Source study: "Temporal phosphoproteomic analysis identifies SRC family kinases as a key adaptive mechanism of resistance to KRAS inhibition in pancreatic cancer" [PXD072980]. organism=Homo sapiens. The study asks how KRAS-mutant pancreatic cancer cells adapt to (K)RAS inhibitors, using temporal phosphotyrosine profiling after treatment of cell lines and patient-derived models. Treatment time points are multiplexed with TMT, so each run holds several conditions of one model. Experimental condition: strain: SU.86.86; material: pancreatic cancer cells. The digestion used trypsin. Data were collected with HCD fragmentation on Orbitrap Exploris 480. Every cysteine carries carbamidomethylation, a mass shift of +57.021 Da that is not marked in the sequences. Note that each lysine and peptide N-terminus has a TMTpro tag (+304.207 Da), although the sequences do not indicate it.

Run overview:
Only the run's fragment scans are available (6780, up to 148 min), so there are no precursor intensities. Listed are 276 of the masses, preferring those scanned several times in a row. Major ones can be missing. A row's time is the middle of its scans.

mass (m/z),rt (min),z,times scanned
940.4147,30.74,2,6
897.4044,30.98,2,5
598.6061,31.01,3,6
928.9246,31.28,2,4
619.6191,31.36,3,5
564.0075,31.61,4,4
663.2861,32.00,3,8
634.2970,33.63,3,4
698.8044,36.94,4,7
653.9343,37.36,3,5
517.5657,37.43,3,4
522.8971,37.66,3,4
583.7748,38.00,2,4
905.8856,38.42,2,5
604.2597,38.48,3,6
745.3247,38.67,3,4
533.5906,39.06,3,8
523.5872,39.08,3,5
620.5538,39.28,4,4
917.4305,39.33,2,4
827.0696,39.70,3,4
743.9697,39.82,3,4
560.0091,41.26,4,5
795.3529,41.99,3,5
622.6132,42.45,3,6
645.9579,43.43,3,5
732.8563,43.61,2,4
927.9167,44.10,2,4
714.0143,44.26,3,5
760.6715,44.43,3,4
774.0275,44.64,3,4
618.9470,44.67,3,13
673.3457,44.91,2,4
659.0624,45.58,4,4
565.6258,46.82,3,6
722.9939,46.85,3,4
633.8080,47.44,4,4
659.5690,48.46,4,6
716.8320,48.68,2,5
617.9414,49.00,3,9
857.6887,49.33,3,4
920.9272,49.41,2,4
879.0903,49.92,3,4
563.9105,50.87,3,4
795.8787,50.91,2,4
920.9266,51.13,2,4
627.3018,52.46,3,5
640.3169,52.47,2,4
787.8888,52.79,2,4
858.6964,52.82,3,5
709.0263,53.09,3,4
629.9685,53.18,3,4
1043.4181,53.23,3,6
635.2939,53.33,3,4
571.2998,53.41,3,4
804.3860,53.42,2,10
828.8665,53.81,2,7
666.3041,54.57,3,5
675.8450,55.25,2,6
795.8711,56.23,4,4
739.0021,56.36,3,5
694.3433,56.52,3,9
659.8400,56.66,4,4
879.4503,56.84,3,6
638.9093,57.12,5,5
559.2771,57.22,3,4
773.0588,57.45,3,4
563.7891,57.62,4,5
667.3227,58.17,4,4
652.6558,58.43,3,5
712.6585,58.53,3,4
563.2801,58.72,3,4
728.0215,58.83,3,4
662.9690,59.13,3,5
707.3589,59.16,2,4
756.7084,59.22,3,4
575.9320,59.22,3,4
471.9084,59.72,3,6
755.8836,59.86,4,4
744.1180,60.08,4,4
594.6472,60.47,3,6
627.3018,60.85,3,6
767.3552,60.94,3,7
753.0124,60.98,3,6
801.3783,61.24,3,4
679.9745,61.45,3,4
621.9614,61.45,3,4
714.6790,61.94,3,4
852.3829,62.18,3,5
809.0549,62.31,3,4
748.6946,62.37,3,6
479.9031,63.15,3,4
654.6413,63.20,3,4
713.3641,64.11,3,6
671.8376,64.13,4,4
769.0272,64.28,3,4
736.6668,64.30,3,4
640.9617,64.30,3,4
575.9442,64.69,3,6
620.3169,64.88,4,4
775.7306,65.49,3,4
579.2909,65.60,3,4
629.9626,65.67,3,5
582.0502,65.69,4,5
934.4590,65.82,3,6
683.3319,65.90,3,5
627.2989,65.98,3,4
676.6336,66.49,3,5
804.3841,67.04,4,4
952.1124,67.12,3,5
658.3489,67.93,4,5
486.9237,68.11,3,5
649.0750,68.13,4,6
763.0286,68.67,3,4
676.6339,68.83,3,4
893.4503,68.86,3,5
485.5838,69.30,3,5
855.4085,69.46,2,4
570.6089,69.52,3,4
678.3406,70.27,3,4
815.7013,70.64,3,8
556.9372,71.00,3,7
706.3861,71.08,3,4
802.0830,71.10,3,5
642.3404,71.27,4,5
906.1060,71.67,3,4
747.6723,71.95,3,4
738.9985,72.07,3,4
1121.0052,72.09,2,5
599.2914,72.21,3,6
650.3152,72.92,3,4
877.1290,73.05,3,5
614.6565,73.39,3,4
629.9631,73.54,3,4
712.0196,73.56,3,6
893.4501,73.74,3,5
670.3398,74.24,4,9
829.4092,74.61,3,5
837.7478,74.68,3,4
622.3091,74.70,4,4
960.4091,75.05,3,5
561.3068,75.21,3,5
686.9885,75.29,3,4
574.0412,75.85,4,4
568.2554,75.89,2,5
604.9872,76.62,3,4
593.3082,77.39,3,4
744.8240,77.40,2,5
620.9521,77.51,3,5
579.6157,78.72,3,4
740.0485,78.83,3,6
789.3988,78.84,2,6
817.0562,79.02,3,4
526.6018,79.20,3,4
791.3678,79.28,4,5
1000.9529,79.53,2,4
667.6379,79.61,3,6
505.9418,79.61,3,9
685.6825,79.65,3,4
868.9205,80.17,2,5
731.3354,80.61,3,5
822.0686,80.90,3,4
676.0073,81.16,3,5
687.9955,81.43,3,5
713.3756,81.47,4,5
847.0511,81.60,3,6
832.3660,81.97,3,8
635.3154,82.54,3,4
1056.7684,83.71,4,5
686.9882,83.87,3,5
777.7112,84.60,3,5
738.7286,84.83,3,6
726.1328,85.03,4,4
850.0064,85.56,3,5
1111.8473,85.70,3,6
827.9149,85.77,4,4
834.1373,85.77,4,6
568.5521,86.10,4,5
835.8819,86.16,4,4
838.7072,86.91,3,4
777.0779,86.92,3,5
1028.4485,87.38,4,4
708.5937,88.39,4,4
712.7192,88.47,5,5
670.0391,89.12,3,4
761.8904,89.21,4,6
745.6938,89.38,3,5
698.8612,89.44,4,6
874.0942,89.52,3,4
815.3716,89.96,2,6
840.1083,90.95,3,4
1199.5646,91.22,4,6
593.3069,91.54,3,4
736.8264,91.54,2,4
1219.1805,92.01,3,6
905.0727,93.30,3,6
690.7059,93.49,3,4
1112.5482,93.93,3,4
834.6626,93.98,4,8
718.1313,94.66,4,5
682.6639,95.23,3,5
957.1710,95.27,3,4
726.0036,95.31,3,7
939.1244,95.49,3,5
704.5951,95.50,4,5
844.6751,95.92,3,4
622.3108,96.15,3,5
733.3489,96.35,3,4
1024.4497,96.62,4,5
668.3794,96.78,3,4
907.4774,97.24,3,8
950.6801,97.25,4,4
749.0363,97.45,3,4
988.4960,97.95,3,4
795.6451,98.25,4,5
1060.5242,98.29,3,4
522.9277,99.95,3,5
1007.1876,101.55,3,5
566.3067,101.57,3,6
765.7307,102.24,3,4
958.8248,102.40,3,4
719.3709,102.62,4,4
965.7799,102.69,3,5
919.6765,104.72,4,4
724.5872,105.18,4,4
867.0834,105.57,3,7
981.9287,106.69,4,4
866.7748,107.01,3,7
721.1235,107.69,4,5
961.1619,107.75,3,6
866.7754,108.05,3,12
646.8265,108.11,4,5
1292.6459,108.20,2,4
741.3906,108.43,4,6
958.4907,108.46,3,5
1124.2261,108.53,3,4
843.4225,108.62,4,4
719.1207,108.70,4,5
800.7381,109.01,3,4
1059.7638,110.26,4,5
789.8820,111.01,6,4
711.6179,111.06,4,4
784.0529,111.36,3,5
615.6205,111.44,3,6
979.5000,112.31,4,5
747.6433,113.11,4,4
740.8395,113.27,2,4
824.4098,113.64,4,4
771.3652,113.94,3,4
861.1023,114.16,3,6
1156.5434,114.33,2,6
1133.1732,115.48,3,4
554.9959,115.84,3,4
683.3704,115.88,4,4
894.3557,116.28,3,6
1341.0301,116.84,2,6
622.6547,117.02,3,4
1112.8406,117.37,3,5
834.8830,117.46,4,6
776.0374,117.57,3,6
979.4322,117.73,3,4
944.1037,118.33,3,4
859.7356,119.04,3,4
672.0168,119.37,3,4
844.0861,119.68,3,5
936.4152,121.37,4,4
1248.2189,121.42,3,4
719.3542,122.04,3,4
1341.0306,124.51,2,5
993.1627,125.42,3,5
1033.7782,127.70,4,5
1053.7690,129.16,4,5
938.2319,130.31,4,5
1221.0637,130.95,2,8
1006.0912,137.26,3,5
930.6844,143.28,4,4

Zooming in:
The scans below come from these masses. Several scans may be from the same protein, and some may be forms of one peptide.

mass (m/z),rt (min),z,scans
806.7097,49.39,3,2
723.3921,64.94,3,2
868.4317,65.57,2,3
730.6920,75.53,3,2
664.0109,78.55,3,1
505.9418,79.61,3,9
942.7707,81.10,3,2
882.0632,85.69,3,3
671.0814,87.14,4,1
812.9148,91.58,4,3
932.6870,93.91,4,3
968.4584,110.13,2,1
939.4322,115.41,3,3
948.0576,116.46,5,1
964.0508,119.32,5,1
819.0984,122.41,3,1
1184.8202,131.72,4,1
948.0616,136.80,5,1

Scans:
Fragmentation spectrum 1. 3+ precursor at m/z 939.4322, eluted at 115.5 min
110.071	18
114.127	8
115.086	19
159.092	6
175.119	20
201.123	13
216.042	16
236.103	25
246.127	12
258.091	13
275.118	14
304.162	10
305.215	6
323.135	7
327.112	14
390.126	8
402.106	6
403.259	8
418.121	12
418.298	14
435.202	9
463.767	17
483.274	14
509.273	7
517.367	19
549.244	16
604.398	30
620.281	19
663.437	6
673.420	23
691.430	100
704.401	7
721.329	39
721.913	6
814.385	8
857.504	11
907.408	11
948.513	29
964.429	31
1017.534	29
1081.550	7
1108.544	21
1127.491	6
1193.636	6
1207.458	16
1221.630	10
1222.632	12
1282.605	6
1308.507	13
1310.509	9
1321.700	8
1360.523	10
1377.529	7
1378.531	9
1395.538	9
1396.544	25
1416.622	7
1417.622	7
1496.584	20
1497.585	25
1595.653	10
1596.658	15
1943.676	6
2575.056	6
Explained peaks:
175.119  y1 +R
304.162  y2 +E
435.202  y3 +M
549.244  y4 +N
620.281  y5 +A
721.329  y6 +T
907.408  y7 +W
964.429  y8 +G
1207.458  y9 +Y(+79.97)
1308.507  y10 +T
1395.538  y11 +S
1496.584  y12 +T
1595.653  y13 +V
418.298  b1 +L
517.367  b2 +V
604.398  b3 +S
691.430  b4 +S
948.513  b6 +PC
1108.544  b7 +C
1221.630  b8 +I
1377.529  y11-H2O
673.420  b4-H2O
663.437  a4
1193.636  a8
201.123  int. VT
258.091  int. PC
402.106  int. TY(+79.97)G
418.121  int. PCC
159.092  imm W
216.042  imm Y(ph)
305.215  intact tag
1222.632  b8 iso1
1378.531  y11-H2O iso1
1497.585  y12 iso1
1596.658  y13 iso1
Putative IDs:
1. LVSSPCCIVTSTY(+79.97)GWTANMER	0.99

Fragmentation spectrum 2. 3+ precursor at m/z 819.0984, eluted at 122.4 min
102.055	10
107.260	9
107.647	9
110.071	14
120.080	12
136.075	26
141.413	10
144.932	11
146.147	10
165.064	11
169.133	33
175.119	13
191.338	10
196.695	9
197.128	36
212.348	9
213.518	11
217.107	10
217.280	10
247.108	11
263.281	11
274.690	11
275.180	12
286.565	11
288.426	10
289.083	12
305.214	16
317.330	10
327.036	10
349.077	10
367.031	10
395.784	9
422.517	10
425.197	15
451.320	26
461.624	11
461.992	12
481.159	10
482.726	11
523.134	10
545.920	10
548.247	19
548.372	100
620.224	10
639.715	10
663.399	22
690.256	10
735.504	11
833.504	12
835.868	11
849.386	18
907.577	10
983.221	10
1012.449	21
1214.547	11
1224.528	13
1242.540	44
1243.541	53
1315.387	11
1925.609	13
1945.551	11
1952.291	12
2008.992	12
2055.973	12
Explained peaks:
451.320  y1 +K
548.372  y2 +P
274.690  y2 2+
663.399  y3 +D
833.504  y5 +GL
849.386  b4
1012.449  b5 +Y
1242.540  b7 +TE
1224.528  b7-H2O
1214.547  a7
102.055  imm E
120.080  imm F
136.075  imm Y
305.214  intact tag
1243.541  b7 iso1
Putative IDs:
1. FGPY(+79.97)YTEPVIAGLDPK	0.90

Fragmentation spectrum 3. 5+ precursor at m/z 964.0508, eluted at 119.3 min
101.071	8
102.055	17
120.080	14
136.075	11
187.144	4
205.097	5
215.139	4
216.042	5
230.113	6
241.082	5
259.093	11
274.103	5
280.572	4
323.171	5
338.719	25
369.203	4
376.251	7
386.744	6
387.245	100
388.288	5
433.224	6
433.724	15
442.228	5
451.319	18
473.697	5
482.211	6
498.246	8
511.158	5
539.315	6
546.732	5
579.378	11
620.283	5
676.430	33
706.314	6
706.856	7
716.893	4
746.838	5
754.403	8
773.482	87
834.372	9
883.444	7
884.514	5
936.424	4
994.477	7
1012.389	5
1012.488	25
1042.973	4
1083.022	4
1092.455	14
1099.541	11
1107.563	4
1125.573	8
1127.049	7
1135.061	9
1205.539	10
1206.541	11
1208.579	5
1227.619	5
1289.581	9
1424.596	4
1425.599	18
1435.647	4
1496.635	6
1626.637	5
Explained peaks:
451.319  y1 +K
579.378  y2 +Q
676.430  y3 +P
338.719  y3 2+
773.482  y4 +P
387.245  y4 2+
884.514  y6-NH3
187.144  int. TL-CO
215.139  int. TL
323.171  int. PPQ
101.071  imm Q
102.055  imm E
120.080  imm F
136.075  imm Y
216.042  imm Y(ph)
Putative IDs:
1. FLSTY(+79.97)DGAETLCLEDIY(+79.97)TENVLEVWADVGM(+15.99)AGPPQK	0.40
2. FLSTY(+79.97)DGAET(+79.97)LCLEDIYTENVLEVWADVGM(+15.99)AGPPQK	0.10
3. FLSTY(+79.97)DGAETLCLEDIYT(+79.97)ENVLEVWADVGM(+15.99)AGPPQK	0.05
4. none of these	0.45

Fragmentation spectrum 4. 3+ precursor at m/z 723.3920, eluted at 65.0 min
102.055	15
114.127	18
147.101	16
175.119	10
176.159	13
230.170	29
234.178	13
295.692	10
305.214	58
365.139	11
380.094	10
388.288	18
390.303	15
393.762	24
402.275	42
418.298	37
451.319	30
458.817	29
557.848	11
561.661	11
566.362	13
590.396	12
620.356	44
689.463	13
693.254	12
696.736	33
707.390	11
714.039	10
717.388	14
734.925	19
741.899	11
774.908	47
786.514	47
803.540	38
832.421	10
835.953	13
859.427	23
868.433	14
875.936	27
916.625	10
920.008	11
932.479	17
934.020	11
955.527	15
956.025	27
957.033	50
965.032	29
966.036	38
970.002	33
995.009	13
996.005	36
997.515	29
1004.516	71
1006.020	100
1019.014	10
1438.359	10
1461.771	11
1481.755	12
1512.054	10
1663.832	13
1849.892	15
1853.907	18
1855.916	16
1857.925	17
Explained peaks:
451.319  y1 +K
803.540  y4 +PVR
402.275  y4 2+
916.625  y5 +L
458.817  y5 2+
566.362  y7 2+ +NT
1461.771  y9 +Y(+79.97)S
774.908  y10 2+ +S
1663.832  y11 +D
832.421  y11 2+
875.936  y12 2+ +S
418.298  b1 +L
620.356  b3 +SD
707.390  b4 +S
859.427  b12 2+
590.396  y2-NH3
689.463  y3-NH3
786.514  y4-NH3
393.762  y4-NH3 2+
557.848  y7-NH3 2+
390.303  a1
717.388  p-H2O 3+
305.214  intact tag
Putative IDs:
1. LSDSY(+79.97)SNTLPVRK	0.99

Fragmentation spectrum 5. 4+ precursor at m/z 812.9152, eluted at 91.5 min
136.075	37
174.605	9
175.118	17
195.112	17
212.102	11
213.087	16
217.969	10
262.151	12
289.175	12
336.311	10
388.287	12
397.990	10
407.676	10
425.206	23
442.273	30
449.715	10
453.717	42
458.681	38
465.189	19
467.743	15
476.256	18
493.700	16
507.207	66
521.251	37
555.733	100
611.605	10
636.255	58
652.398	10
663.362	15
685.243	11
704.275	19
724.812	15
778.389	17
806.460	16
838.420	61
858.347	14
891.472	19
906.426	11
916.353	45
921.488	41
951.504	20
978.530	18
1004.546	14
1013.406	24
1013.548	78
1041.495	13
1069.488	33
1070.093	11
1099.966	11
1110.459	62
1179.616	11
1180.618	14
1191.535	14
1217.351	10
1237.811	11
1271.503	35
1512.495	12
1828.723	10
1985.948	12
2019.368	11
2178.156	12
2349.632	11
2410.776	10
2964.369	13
Explained peaks:
175.118  y1 +R
262.151  y2 +S
704.275  y6
916.353  y8 +PD
458.681  y8 2+
1013.406  y9 +P
507.207  y9 2+
1110.459  y10 +P
555.733  y10 2+
838.420  b6
951.504  b7 +L
1179.616  b9 +LD
806.460  b10 2+ +K
921.488  b12 2+ +DD
1013.548  b14 2+ +LA
1070.093  b15 2+ +I
1004.546  b14-H2O 2+
195.112  int. PP
213.087  int. PD
663.362  int. DKD
778.389  int. DKDD
136.075  imm Y
1180.618  b9 iso1
Putative IDs:
1. SSSTGNLLDKDDLAIPPPDY(+79.97)GAASR	0.99

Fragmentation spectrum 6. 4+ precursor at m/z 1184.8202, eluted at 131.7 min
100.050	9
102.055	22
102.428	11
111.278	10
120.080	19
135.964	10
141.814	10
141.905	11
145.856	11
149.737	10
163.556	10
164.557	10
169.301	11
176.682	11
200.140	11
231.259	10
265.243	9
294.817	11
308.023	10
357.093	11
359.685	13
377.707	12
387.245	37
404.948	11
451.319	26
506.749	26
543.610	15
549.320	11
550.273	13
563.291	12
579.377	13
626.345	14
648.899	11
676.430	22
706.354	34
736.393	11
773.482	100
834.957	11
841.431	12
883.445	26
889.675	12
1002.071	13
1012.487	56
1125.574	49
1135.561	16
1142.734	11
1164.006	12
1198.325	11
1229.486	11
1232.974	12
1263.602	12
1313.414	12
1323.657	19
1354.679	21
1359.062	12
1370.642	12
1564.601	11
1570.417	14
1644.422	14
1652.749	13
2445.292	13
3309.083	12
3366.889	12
Explained peaks:
451.319  y1 +K
579.377  y2 +Q
676.430  y3 +P
773.482  y4 +P
387.245  y4 2+
102.055  imm E
120.080  imm F
Putative IDs:
1. FLSTY(+79.97)DGAETLCLEDIYTENVLEVWADVGM(+15.99)AGPPQK	0.50
2. FLSTYDGAETLCLEDIY(+79.97)TENVLEVWADVGM(+15.99)AGPPQK	0.05
3. none of these	0.45

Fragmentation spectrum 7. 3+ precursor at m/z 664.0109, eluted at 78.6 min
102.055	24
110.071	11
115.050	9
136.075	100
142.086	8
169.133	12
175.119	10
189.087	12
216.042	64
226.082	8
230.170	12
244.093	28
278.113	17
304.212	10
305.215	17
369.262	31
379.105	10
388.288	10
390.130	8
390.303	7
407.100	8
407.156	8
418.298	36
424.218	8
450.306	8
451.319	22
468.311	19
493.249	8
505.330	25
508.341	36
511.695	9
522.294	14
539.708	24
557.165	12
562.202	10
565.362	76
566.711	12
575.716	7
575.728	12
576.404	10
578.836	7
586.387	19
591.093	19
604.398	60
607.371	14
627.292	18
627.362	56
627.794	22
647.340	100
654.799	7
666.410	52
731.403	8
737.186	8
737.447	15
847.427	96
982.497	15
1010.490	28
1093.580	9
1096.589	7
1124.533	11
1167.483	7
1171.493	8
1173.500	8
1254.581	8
Explained peaks:
451.319  y1 +K
508.341  y2 +G
565.362  y3 +G
666.410  y4 +T
737.447  y5 +A
418.298  b1 +I
505.330  b2 +S
604.398  b3 +V
847.427  b4 +Y(+79.97)
1010.490  b5 +Y
1124.533  b6 +N
586.387  b3-H2O
390.303  a1
576.404  a3
982.497  a5
115.050  int. GG
226.082  int. NE-H2O
244.093  int. NE
278.113  int. YN
379.105  int. Y(+79.97)Y-CO
407.100  int. Y(+79.97)Y
407.156  int. YNE
102.055  imm E
136.075  imm Y
216.042  imm Y(ph)
305.215  intact tag
Putative IDs:
1. ISVY(+79.97)YNEATGGK	0.99

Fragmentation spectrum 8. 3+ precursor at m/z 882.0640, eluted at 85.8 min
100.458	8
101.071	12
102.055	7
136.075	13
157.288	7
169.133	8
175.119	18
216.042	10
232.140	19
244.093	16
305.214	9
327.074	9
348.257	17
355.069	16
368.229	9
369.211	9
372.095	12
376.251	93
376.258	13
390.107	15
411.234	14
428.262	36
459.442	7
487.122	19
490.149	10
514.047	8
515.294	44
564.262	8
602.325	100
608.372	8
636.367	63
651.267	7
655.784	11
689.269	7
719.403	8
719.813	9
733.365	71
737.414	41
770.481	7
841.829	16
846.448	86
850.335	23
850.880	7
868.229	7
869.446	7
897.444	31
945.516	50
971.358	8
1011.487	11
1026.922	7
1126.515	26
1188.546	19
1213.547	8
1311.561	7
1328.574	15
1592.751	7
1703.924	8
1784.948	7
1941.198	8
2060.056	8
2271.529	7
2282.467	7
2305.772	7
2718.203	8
Explained peaks:
175.119  y1 +R
232.140  y2 +G
428.262  y4 +PV
515.294  y5 +S
602.325  y6 +S
733.365  y7 +M
846.448  y8 +L
945.516  y9 +V
1188.546  y10 +Y(+79.97)
376.251  b1 +A
636.367  b3 +PY
737.414  b4 +T
897.444  b5 +C
1011.487  b7 +GG
1126.515  b8 +D
1213.547  b9 +S
1328.574  b10 +D
411.234  y4-NH3
719.403  b4-H2O
348.257  a1
608.372  a3
869.446  a5
244.093  int. DQ
372.095  int. QY(+79.97)
390.107  int. CGGD
487.122  int. DQY(+79.97)
101.071  imm Q
136.075  imm Y
216.042  imm Y(ph)
305.214  intact tag
Putative IDs:
1. APYTCGGDSDQY(+79.97)VLMSSPVGR	0.99

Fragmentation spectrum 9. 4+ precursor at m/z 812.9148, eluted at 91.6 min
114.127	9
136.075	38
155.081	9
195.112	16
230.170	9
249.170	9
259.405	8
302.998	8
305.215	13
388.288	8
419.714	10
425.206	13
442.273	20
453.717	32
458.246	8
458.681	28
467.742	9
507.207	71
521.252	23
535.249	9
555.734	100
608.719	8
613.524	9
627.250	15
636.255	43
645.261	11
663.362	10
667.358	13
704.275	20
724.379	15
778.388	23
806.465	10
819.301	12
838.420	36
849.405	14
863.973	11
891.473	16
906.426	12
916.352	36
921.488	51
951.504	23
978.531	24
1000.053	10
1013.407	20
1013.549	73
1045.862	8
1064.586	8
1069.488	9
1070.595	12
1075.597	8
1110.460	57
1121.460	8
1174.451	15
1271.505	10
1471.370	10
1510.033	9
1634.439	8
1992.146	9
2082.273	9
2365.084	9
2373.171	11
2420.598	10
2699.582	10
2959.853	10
Same precursor as scan 5 and at about the same time. Shared peaks include scan 5's b14 2+, y6, y8, y8 2+, y9, y9 2+, y10 and y10 2+.
Explained peaks:
704.275  y6
819.301  y7 +D
916.352  y8 +P
458.681  y8 2+
1013.407  y9 +P
507.207  y9 2+
1110.460  y10 +P
555.734  y10 2+
667.358  b4
724.379  b5 +G
838.420  b6 +N
951.504  b7 +L
1064.586  b8 +L
806.465  b10 2+ +DK
863.973  b11 2+ +D
921.488  b12 2+ +D
1013.549  b14 2+ +LA
195.112  int. PP
663.362  int. DKD
778.388  int. DKDD
136.075  imm Y
305.215  intact tag
Putative IDs:
1. SSSTGNLLDKDDLAIPPPDY(+79.97)GAASR	0.99

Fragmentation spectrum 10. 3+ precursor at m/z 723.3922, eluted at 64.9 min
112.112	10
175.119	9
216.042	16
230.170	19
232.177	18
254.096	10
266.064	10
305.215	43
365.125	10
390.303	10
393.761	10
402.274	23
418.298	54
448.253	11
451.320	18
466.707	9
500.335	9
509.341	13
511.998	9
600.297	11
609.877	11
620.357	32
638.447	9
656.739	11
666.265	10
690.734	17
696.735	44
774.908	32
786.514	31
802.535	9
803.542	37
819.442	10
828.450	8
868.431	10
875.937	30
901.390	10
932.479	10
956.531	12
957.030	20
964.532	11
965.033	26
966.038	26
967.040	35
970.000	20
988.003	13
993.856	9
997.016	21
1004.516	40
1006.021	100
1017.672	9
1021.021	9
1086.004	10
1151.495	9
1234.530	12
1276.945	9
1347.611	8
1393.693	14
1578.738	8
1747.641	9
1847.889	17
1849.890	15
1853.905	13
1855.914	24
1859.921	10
Same precursor as scan 4 and at about the same time. Shared peaks include scan 4's b1, b3, y1, y4, y4 2+, y10 2+ and y12 2+.
Explained peaks:
451.320  y1 +K
803.542  y4 +PVR
402.274  y4 2+
1017.672  y6 +TL
509.341  y6 2+
609.877  y8 2+ +SN
774.908  y10 2+ +SY(+79.97)
875.937  y12 2+ +SD
418.298  b1 +L
620.357  b3 +SD
1151.495  b7
786.514  y4-NH3
393.761  y4-NH3 2+
500.335  y6-H2O 2+
1234.530  b8-H2O
1347.611  b9-H2O
390.303  a1
690.734  p-H3PO4 3+
216.042  imm Y(ph)
305.215  intact tag
Putative IDs:
1. LSDSY(+79.97)SNTLPVRK	0.99

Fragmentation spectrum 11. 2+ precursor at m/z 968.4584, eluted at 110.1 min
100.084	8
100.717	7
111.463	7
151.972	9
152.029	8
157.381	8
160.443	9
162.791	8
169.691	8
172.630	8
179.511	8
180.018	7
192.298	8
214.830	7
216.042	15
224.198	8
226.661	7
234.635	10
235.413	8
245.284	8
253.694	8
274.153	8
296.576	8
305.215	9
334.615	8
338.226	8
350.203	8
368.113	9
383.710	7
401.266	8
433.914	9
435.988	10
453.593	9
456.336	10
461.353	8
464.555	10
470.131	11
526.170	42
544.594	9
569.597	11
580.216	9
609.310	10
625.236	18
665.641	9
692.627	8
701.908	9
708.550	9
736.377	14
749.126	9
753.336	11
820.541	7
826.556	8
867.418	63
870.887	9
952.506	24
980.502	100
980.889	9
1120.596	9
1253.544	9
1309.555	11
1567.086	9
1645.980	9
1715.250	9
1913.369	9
Explained peaks:
736.377  b5
867.418  b6 +M
980.502  b7 +L
952.506  a7
526.170  int. PANY(+79.97)
625.236  int. PANY(+79.97)V
216.042  imm Y(ph)
305.215  intact tag
Putative IDs:
1. TGDTGMLPANY(+79.97)VEAI	0.60
2. none of these	0.40

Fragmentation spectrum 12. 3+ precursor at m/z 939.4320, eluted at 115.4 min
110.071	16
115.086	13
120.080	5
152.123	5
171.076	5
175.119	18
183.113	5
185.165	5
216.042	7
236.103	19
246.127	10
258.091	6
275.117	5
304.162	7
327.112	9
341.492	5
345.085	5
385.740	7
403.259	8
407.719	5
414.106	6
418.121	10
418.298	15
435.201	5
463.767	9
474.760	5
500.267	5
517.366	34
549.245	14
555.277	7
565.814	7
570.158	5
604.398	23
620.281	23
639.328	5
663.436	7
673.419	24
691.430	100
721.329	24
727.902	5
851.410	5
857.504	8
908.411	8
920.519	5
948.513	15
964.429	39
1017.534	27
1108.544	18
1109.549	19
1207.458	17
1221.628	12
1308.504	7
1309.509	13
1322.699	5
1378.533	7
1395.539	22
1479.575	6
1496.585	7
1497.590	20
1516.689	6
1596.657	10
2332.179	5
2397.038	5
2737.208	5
Same precursor as scan 1 and at about the same time. Recurring here: scan 1's y4, y5, y6, y8, y9, y10, y11 and y12.
Explained peaks:
175.119  y1 +R
304.162  y2 +E
435.201  y3 +M
549.245  y4 +N
620.281  y5 +A
721.329  y6 +T
964.429  y8 +GW
1207.458  y9 +Y(+79.97)
1308.504  y10 +T
1395.539  y11 +S
1496.585  y12 +T
418.298  b1 +L
517.366  b2 +V
604.398  b3 +S
691.430  b4 +S
948.513  b6 +PC
1108.544  b7 +C
1221.628  b8 +I
673.419  b4-H2O
663.436  a4
920.519  a6
258.091  int. PC
345.085  int. TY(+79.97)
418.121  int. PCC
216.042  imm Y(ph)
1109.549  b7 iso1
Putative IDs:
1. LVSSPCCIVTSTY(+79.97)GWTANMER	0.99

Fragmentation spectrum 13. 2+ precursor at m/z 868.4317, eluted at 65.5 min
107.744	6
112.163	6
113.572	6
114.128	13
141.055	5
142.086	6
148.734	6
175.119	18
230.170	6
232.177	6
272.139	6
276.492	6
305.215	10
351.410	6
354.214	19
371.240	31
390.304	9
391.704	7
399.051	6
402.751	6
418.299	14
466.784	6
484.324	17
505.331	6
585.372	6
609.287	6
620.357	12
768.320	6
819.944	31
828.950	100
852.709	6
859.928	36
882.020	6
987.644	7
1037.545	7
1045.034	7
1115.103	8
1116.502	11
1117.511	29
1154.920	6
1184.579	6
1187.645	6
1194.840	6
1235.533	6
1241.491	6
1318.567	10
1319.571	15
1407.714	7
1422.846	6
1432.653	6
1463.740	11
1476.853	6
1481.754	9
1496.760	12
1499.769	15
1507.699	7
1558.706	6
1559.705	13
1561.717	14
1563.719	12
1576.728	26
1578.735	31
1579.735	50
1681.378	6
Compared with scan 4, this peptide measures about 432.31 Da lighter. The peaks in common include that scan's b1 and b3. Moved by the same mass: scan 4's y4 to 371.240 (y3 here), y5 to 484.324 (y4 here).
Explained peaks:
175.119  y1 +R
371.240  y3 +PV
484.324  y4 +L
585.372  y5 +T
1116.502  y9
1318.567  y11 +SD
418.299  b1 +L
505.331  b2 +S
620.357  b3 +D
354.214  y3-NH3
390.304  a1
305.215  intact tag
1319.571  y11 iso1
Putative IDs:
1. LSDSY(+79.97)SNTLPVR	0.98

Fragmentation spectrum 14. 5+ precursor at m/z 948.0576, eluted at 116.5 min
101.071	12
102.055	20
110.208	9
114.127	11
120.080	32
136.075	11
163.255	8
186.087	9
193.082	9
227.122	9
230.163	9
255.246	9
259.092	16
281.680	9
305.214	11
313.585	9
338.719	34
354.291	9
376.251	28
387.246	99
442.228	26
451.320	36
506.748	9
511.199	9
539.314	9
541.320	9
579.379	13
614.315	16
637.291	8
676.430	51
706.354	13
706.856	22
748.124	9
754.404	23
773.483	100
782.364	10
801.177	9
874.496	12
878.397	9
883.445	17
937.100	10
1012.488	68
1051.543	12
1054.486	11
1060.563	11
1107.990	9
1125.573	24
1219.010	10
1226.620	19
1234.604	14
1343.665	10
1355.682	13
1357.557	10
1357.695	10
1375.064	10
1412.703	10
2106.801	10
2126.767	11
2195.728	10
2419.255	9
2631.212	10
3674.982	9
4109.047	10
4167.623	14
Explained peaks:
451.320  y1 +K
579.379  y2 +Q
676.430  y3 +P
338.719  y3 2+
773.483  y4 +P
387.246  y4 2+
281.680  y2-NH3 2+
101.071  imm Q
102.055  imm E
120.080  imm F
136.075  imm Y
305.214  intact tag
Putative IDs:
1. FLSTY(+79.97)DGAETLCLEDIYTENVLEVWADVGM(+15.99)AGPPQK	0.45
2. FLSTYDGAETLCLEDIY(+79.97)TENVLEVWADVGM(+15.99)AGPPQK	0.05
3. none of these	0.50

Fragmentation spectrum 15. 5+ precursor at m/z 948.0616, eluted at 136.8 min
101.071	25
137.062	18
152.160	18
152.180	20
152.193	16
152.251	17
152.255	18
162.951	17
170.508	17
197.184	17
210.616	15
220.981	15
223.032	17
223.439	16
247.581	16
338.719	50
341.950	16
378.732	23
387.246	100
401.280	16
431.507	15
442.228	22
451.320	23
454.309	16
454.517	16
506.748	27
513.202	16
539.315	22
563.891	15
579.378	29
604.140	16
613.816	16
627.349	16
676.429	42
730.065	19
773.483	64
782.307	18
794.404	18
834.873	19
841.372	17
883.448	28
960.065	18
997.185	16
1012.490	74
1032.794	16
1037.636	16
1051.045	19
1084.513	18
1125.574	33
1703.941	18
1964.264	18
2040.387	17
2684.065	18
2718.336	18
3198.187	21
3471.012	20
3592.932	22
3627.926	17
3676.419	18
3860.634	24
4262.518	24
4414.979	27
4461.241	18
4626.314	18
Explained peaks:
451.320  y1 +K
579.378  y2 +Q
676.429  y3 +P
338.719  y3 2+
773.483  y4 +P
387.246  y4 2+
378.732  y4-NH3 2+
101.071  imm Q
Putative IDs:
1. FLSTY(+79.97)DGAETLCLEDIYTENVLEVWADVGM(+15.99)AGPPQK	0.50
2. FLSTYDGAETLCLEDIY(+79.97)TENVLEVWADVGM(+15.99)AGPPQK	0.05
3. none of these	0.45

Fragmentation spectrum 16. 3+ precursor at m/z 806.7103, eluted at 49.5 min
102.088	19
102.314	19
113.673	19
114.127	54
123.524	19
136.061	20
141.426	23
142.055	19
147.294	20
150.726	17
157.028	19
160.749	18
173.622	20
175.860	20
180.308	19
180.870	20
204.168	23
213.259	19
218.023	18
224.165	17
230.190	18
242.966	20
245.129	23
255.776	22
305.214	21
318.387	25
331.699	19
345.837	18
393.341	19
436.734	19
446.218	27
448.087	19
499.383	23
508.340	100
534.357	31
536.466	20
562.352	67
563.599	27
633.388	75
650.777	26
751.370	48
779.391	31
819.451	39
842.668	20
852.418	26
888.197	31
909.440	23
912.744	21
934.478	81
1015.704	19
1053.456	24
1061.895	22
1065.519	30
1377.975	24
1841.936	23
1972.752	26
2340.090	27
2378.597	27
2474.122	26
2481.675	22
Explained peaks:
508.340  y2 +GK
751.370  y3 +Y(+79.97)
852.418  y4 +T
909.440  y5 +G
562.352  b3 +TGV
633.388  b4 +A
819.451  b6 +GE
934.478  b7 +D
1065.519  b8 +M
446.218  y5-H2O 2+
534.357  a3
305.214  intact tag
Putative IDs:
1. TGVAGEDMQDNSGTY(+79.97)GK	0.99

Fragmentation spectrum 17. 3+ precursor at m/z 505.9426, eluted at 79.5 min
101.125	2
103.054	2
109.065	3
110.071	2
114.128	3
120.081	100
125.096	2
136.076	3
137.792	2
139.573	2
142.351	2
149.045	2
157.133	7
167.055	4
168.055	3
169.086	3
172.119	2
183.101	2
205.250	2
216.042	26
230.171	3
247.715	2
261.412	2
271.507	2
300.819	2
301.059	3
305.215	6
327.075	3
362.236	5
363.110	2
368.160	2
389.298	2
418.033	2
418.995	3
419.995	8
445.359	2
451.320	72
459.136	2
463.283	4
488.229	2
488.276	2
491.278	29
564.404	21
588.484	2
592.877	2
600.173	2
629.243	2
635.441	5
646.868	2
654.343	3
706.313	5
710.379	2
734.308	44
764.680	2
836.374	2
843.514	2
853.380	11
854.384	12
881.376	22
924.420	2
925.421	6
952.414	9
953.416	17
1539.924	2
Explained peaks:
451.320  y1 +K
564.404  y2 +I
635.441  y3 +A
362.236  b1 +G
491.278  b2 +E
734.308  b3 +Y(+79.97)
881.376  b4 +F
952.414  b5 +A
463.283  a2
706.313  a3
853.380  a4
924.420  a5
120.081  imm F
136.076  imm Y
216.042  imm Y(ph)
305.215  intact tag
854.384  a4 iso1
Putative IDs:
1. GEY(+79.97)FAIK	0.99

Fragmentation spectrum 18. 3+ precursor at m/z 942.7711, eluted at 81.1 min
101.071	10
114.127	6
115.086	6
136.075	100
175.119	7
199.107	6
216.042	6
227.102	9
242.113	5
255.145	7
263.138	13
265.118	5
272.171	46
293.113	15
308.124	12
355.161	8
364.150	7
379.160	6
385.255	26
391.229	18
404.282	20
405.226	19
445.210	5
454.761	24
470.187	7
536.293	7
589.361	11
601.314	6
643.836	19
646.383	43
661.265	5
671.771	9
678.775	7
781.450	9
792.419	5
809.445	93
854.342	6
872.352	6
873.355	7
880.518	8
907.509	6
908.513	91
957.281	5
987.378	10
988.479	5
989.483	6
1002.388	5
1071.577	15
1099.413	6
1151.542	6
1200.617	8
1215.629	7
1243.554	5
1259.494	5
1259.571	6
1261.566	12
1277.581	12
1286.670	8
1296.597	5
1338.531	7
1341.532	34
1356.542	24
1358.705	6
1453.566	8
Explained peaks:
809.445  y4
405.226  y4 2+
908.513  y5 +V
454.761  y5 2+
1151.542  y6 +Y(+79.97)
792.419  y4-NH3
136.075  imm Y
216.042  imm Y(ph)
Putative IDs:
1. LCSEPCNRPPCY(+79.97)VPCTK	0.35
2. LCS(+79.97)EPCNRPPCYVPCTK	0.20
3. none of these	0.45

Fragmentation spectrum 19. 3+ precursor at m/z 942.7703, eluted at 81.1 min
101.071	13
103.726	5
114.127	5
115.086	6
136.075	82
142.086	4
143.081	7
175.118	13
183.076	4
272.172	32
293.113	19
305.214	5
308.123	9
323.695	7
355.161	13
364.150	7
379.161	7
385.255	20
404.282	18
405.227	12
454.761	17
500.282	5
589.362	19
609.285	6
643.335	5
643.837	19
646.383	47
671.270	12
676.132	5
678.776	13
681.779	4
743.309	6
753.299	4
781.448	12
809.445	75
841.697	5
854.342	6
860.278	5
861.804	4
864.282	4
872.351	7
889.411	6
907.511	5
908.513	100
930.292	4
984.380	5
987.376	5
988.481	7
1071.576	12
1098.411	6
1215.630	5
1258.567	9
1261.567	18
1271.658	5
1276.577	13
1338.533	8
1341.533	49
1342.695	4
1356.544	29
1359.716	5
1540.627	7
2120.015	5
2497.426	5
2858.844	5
Explained peaks:
809.445  y4
405.227  y4 2+
908.513  y5 +V
454.761  y5 2+
1071.576  y6 +Y
136.075  imm Y
305.214  intact tag
Putative IDs:
1. LCS(+79.97)EPCNRPPCYVPCTK	0.45
2. LCSEPCNRPPCY(+79.97)VPCTK	0.15
3. none of these	0.40

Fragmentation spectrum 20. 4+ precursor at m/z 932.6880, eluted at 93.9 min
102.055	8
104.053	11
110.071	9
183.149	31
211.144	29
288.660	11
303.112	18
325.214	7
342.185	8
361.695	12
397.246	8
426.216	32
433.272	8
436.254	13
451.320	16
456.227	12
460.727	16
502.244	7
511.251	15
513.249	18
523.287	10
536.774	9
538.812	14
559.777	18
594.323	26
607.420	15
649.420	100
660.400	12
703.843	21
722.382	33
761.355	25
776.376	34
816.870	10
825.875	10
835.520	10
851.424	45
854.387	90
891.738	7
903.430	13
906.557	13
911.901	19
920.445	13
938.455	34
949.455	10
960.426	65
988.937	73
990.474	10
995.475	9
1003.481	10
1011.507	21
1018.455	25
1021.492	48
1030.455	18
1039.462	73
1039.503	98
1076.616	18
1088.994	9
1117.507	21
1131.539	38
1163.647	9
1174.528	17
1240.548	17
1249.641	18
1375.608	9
Explained peaks:
451.320  y1 +K
607.420  y2 +R
397.246  y4 2+ +AD
1076.616  y6 +PW
538.812  y6 2+
1163.647  y7 +S
703.843  y8 2+ +Y(+79.97)
761.355  y9 2+ +D
825.875  y10 2+ +E
854.387  y11 2+ +G
911.901  y12 2+ +D
960.426  y13 2+ +P
988.937  y14 2+ +G
1039.462  y15 2+ +T
1088.994  y16 2+ +V
1117.507  y17 2+ +G
1174.528  y18 2+ +N
436.254  b1 +M
523.287  b2 +S
594.323  b3 +A
722.382  b4 +Q
851.424  b5 +E
938.455  b6 +S
1039.503  b7 +T
1249.641  b9 +PI
816.870  y10-H2O 2+
1030.455  y15-H2O 2+
920.445  b6-H2O
1021.492  b7-H2O
1011.507  a7
183.149  int. PI-CO
211.144  int. PI
303.112  int. MNG
342.185  int. PIM
456.227  int. PIMN
513.249  int. PIMNG
102.055  imm E
104.053  imm M
Putative IDs:
1. MSAQESTPIMNGVTGPDGEDY(+79.97)SPWADRK	0.99

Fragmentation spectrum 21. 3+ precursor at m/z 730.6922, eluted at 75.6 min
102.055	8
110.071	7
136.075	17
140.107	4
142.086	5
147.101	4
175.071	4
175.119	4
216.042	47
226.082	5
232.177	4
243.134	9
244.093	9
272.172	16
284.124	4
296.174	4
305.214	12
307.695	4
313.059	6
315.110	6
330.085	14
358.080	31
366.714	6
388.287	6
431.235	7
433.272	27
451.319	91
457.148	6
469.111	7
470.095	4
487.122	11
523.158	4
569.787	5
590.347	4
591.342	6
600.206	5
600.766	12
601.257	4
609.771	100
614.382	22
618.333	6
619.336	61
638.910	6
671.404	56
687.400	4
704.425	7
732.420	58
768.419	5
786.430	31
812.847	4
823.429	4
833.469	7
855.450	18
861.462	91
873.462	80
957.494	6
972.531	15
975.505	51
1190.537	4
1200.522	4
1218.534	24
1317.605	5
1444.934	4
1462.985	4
Explained peaks:
451.319  y1 +K
614.382  y2 +Y
307.695  y2 2+
671.404  y3 +G
786.430  y4 +D
873.462  y5 +S
972.531  y6 +V
433.272  b1 +Q
619.336  b3 +GE
732.420  b4 +L
861.462  b5 +E
975.505  b6 +N
1218.534  b7 +Y(+79.97)
1317.605  b8 +V
768.419  y4-H2O
855.450  y5-H2O
957.494  b6-H2O
1200.522  b7-H2O
591.342  a3
704.425  a4
833.469  a5
1190.537  a7
226.082  int. EN-H2O
243.134  int. EL
244.093  int. EN
330.085  int. NY(+79.97)-CO
358.080  int. NY(+79.97)
457.148  int. NY(+79.97)V
469.111  int. ENY(+79.97)-H2O
487.122  int. ENY(+79.97)
600.206  int. LENY(+79.97)
102.055  imm E
136.075  imm Y
216.042  imm Y(ph)
305.214  intact tag
Putative IDs:
1. QGELENY(+79.97)VSDGYK	0.99

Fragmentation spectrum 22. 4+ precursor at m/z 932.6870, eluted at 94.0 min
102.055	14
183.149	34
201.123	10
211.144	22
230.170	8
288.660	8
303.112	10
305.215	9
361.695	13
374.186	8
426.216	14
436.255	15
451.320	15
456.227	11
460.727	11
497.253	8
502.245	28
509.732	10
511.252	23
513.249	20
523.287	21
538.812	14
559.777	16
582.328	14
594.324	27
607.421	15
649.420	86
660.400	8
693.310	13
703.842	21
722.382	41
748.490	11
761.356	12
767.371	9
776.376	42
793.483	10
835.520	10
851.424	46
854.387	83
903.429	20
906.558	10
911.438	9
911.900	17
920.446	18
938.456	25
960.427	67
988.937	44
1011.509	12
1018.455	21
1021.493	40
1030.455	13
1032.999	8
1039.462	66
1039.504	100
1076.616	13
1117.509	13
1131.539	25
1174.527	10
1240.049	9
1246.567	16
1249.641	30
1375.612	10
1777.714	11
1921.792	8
Same precursor as scan 20 and at about the same time. Shared peaks include that scan's y9 2+, y11 2+, y12 2+, y13 2+, y14 2+, y15 2+, y17 2+ and y18 2+.
Explained peaks:
451.320  y1 +K
607.421  y2 +R
793.483  y4 +AD
1076.616  y6 +PW
538.812  y6 2+
582.328  y7 2+ +S
703.842  y8 2+ +Y(+79.97)
761.356  y9 2+ +D
854.387  y11 2+ +GE
911.900  y12 2+ +D
960.427  y13 2+ +P
988.937  y14 2+ +G
1039.462  y15 2+ +T
693.310  y15 3+
1117.509  y17 2+ +GV
1174.527  y18 2+ +N
1240.049  y19 2+ +M
436.255  b1 +M
523.287  b2 +S
594.324  b3 +A
722.382  b4 +Q
851.424  b5 +E
938.456  b6 +S
1039.504  b7 +T
1249.641  b9 +PI
1030.455  y15-H2O 2+
920.446  b6-H2O
1021.493  b7-H2O
1011.509  a7
183.149  int. PI-CO
201.123  int. VT
211.144  int. PI
303.112  int. MNG
456.227  int. PIMN
513.249  int. PIMNG
102.055  imm E
305.215  intact tag
Putative IDs:
1. MSAQESTPIMNGVTGPDGEDY(+79.97)SPWADRK	0.99

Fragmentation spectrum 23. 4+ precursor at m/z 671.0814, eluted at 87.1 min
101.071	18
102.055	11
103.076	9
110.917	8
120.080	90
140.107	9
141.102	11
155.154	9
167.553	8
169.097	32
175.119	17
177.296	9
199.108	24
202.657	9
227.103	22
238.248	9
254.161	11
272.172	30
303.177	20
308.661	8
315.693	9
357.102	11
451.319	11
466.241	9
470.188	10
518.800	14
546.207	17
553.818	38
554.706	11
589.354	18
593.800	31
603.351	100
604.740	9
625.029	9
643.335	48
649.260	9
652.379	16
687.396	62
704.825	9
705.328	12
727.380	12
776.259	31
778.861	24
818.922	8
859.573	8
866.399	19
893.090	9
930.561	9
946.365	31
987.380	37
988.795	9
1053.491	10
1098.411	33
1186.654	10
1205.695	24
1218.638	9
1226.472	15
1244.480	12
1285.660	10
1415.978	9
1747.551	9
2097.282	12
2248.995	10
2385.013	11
Explained peaks:
175.119  y1 +R
303.177  y3 +GA
546.207  y4 +Y(+79.97)
776.259  y6 +DD
946.365  y8 +GL
553.818  b7 2+
1205.695  b8 +V
603.351  b8 2+
687.396  b10 2+ +PA
101.071  imm Q
120.080  imm F
Putative IDs:
1. QRPYSVAVPAFSQGLDDY(+79.97)GAR	0.90

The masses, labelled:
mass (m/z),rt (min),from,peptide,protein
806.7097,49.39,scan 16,TGVAGEDMQDNSGTY(+79.97)GK,PRKCD
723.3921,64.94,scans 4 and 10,LSDSY(+79.97)SNTLPVRK,BAIAP2
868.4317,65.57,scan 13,LSDSY(+79.97)SNTLPVR,BAIAP2
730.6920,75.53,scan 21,QGELENY(+79.97)VSDGYK,BAIAP2
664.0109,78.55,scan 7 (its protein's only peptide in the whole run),ISVY(+79.97)YNEATGGK,TUBB (rests on one peptide)
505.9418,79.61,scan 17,GEY(+79.97)FAIK,PRKCD
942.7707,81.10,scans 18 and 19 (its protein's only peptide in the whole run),LCS(+79.97)EPCNRPPCYVPCTK (only a guess),"ZNFX1, if the peptide is right (rests on one peptide)"
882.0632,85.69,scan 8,APYTCGGDSDQY(+79.97)VLMSSPVGR,IRS2
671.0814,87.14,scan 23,QRPYSVAVPAFSQGLDDY(+79.97)GAR,BAIAP2
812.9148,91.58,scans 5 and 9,SSSTGNLLDKDDLAIPPPDY(+79.97)GAASR,BAIAP2
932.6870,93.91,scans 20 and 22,MSAQESTPIMNGVTGPDGEDY(+79.97)SPWADRK,BAIAP2
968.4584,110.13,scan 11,TGDTGMLPANY(+79.97)VEAI (uncertain),"LASP1, if the peptide is right"
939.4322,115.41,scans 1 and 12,LVSSPCCIVTSTY(+79.97)GWTANMER,HSP90AB1
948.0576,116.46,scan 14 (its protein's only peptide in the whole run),FLSTY(+79.97)DGAETLCLEDIYTENVLEVWADVGM(+15.99)AGPPQK (only a guess),"NOD2, if the peptide is right (rests on one peptide)"
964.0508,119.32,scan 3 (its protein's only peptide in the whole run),FLSTY(+79.97)DGAETLCLEDIY(+79.97)TENVLEVWADVGM(+15.99)AGPPQK (only a guess),"NOD2, if the peptide is right (rests on one peptide)"
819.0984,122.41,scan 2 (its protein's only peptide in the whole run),FGPY(+79.97)YTEPVIAGLDPK,PSMB3 (rests on one peptide)
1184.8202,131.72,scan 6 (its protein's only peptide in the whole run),FLSTY(+79.97)DGAETLCLEDIYTENVLEVWADVGM(+15.99)AGPPQK (only a guess),"NOD2, if the peptide is right (rests on one peptide)"
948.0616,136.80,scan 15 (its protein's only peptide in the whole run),FLSTY(+79.97)DGAETLCLEDIYTENVLEVWADVGM(+15.99)AGPPQK (only a guess),"NOD2, if the peptide is right (rests on one peptide)"

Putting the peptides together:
- Scans 4, 5, 9, 10, 13, 20, 21, 22 and 23: 6 peptides of BAR/IMD domain-containing adapter protein 2 (BAIAP2, Q9UQB8). These scans cover residues 172-184, 290-317, 333-345, 452-476 and 488-508 of its 552 residues.
- Scans 16 and 17: 2 peptides of Protein kinase C delta type (PRKCD, Q05655). These scans cover residues 320-336 and 372-378 of its 676 residues.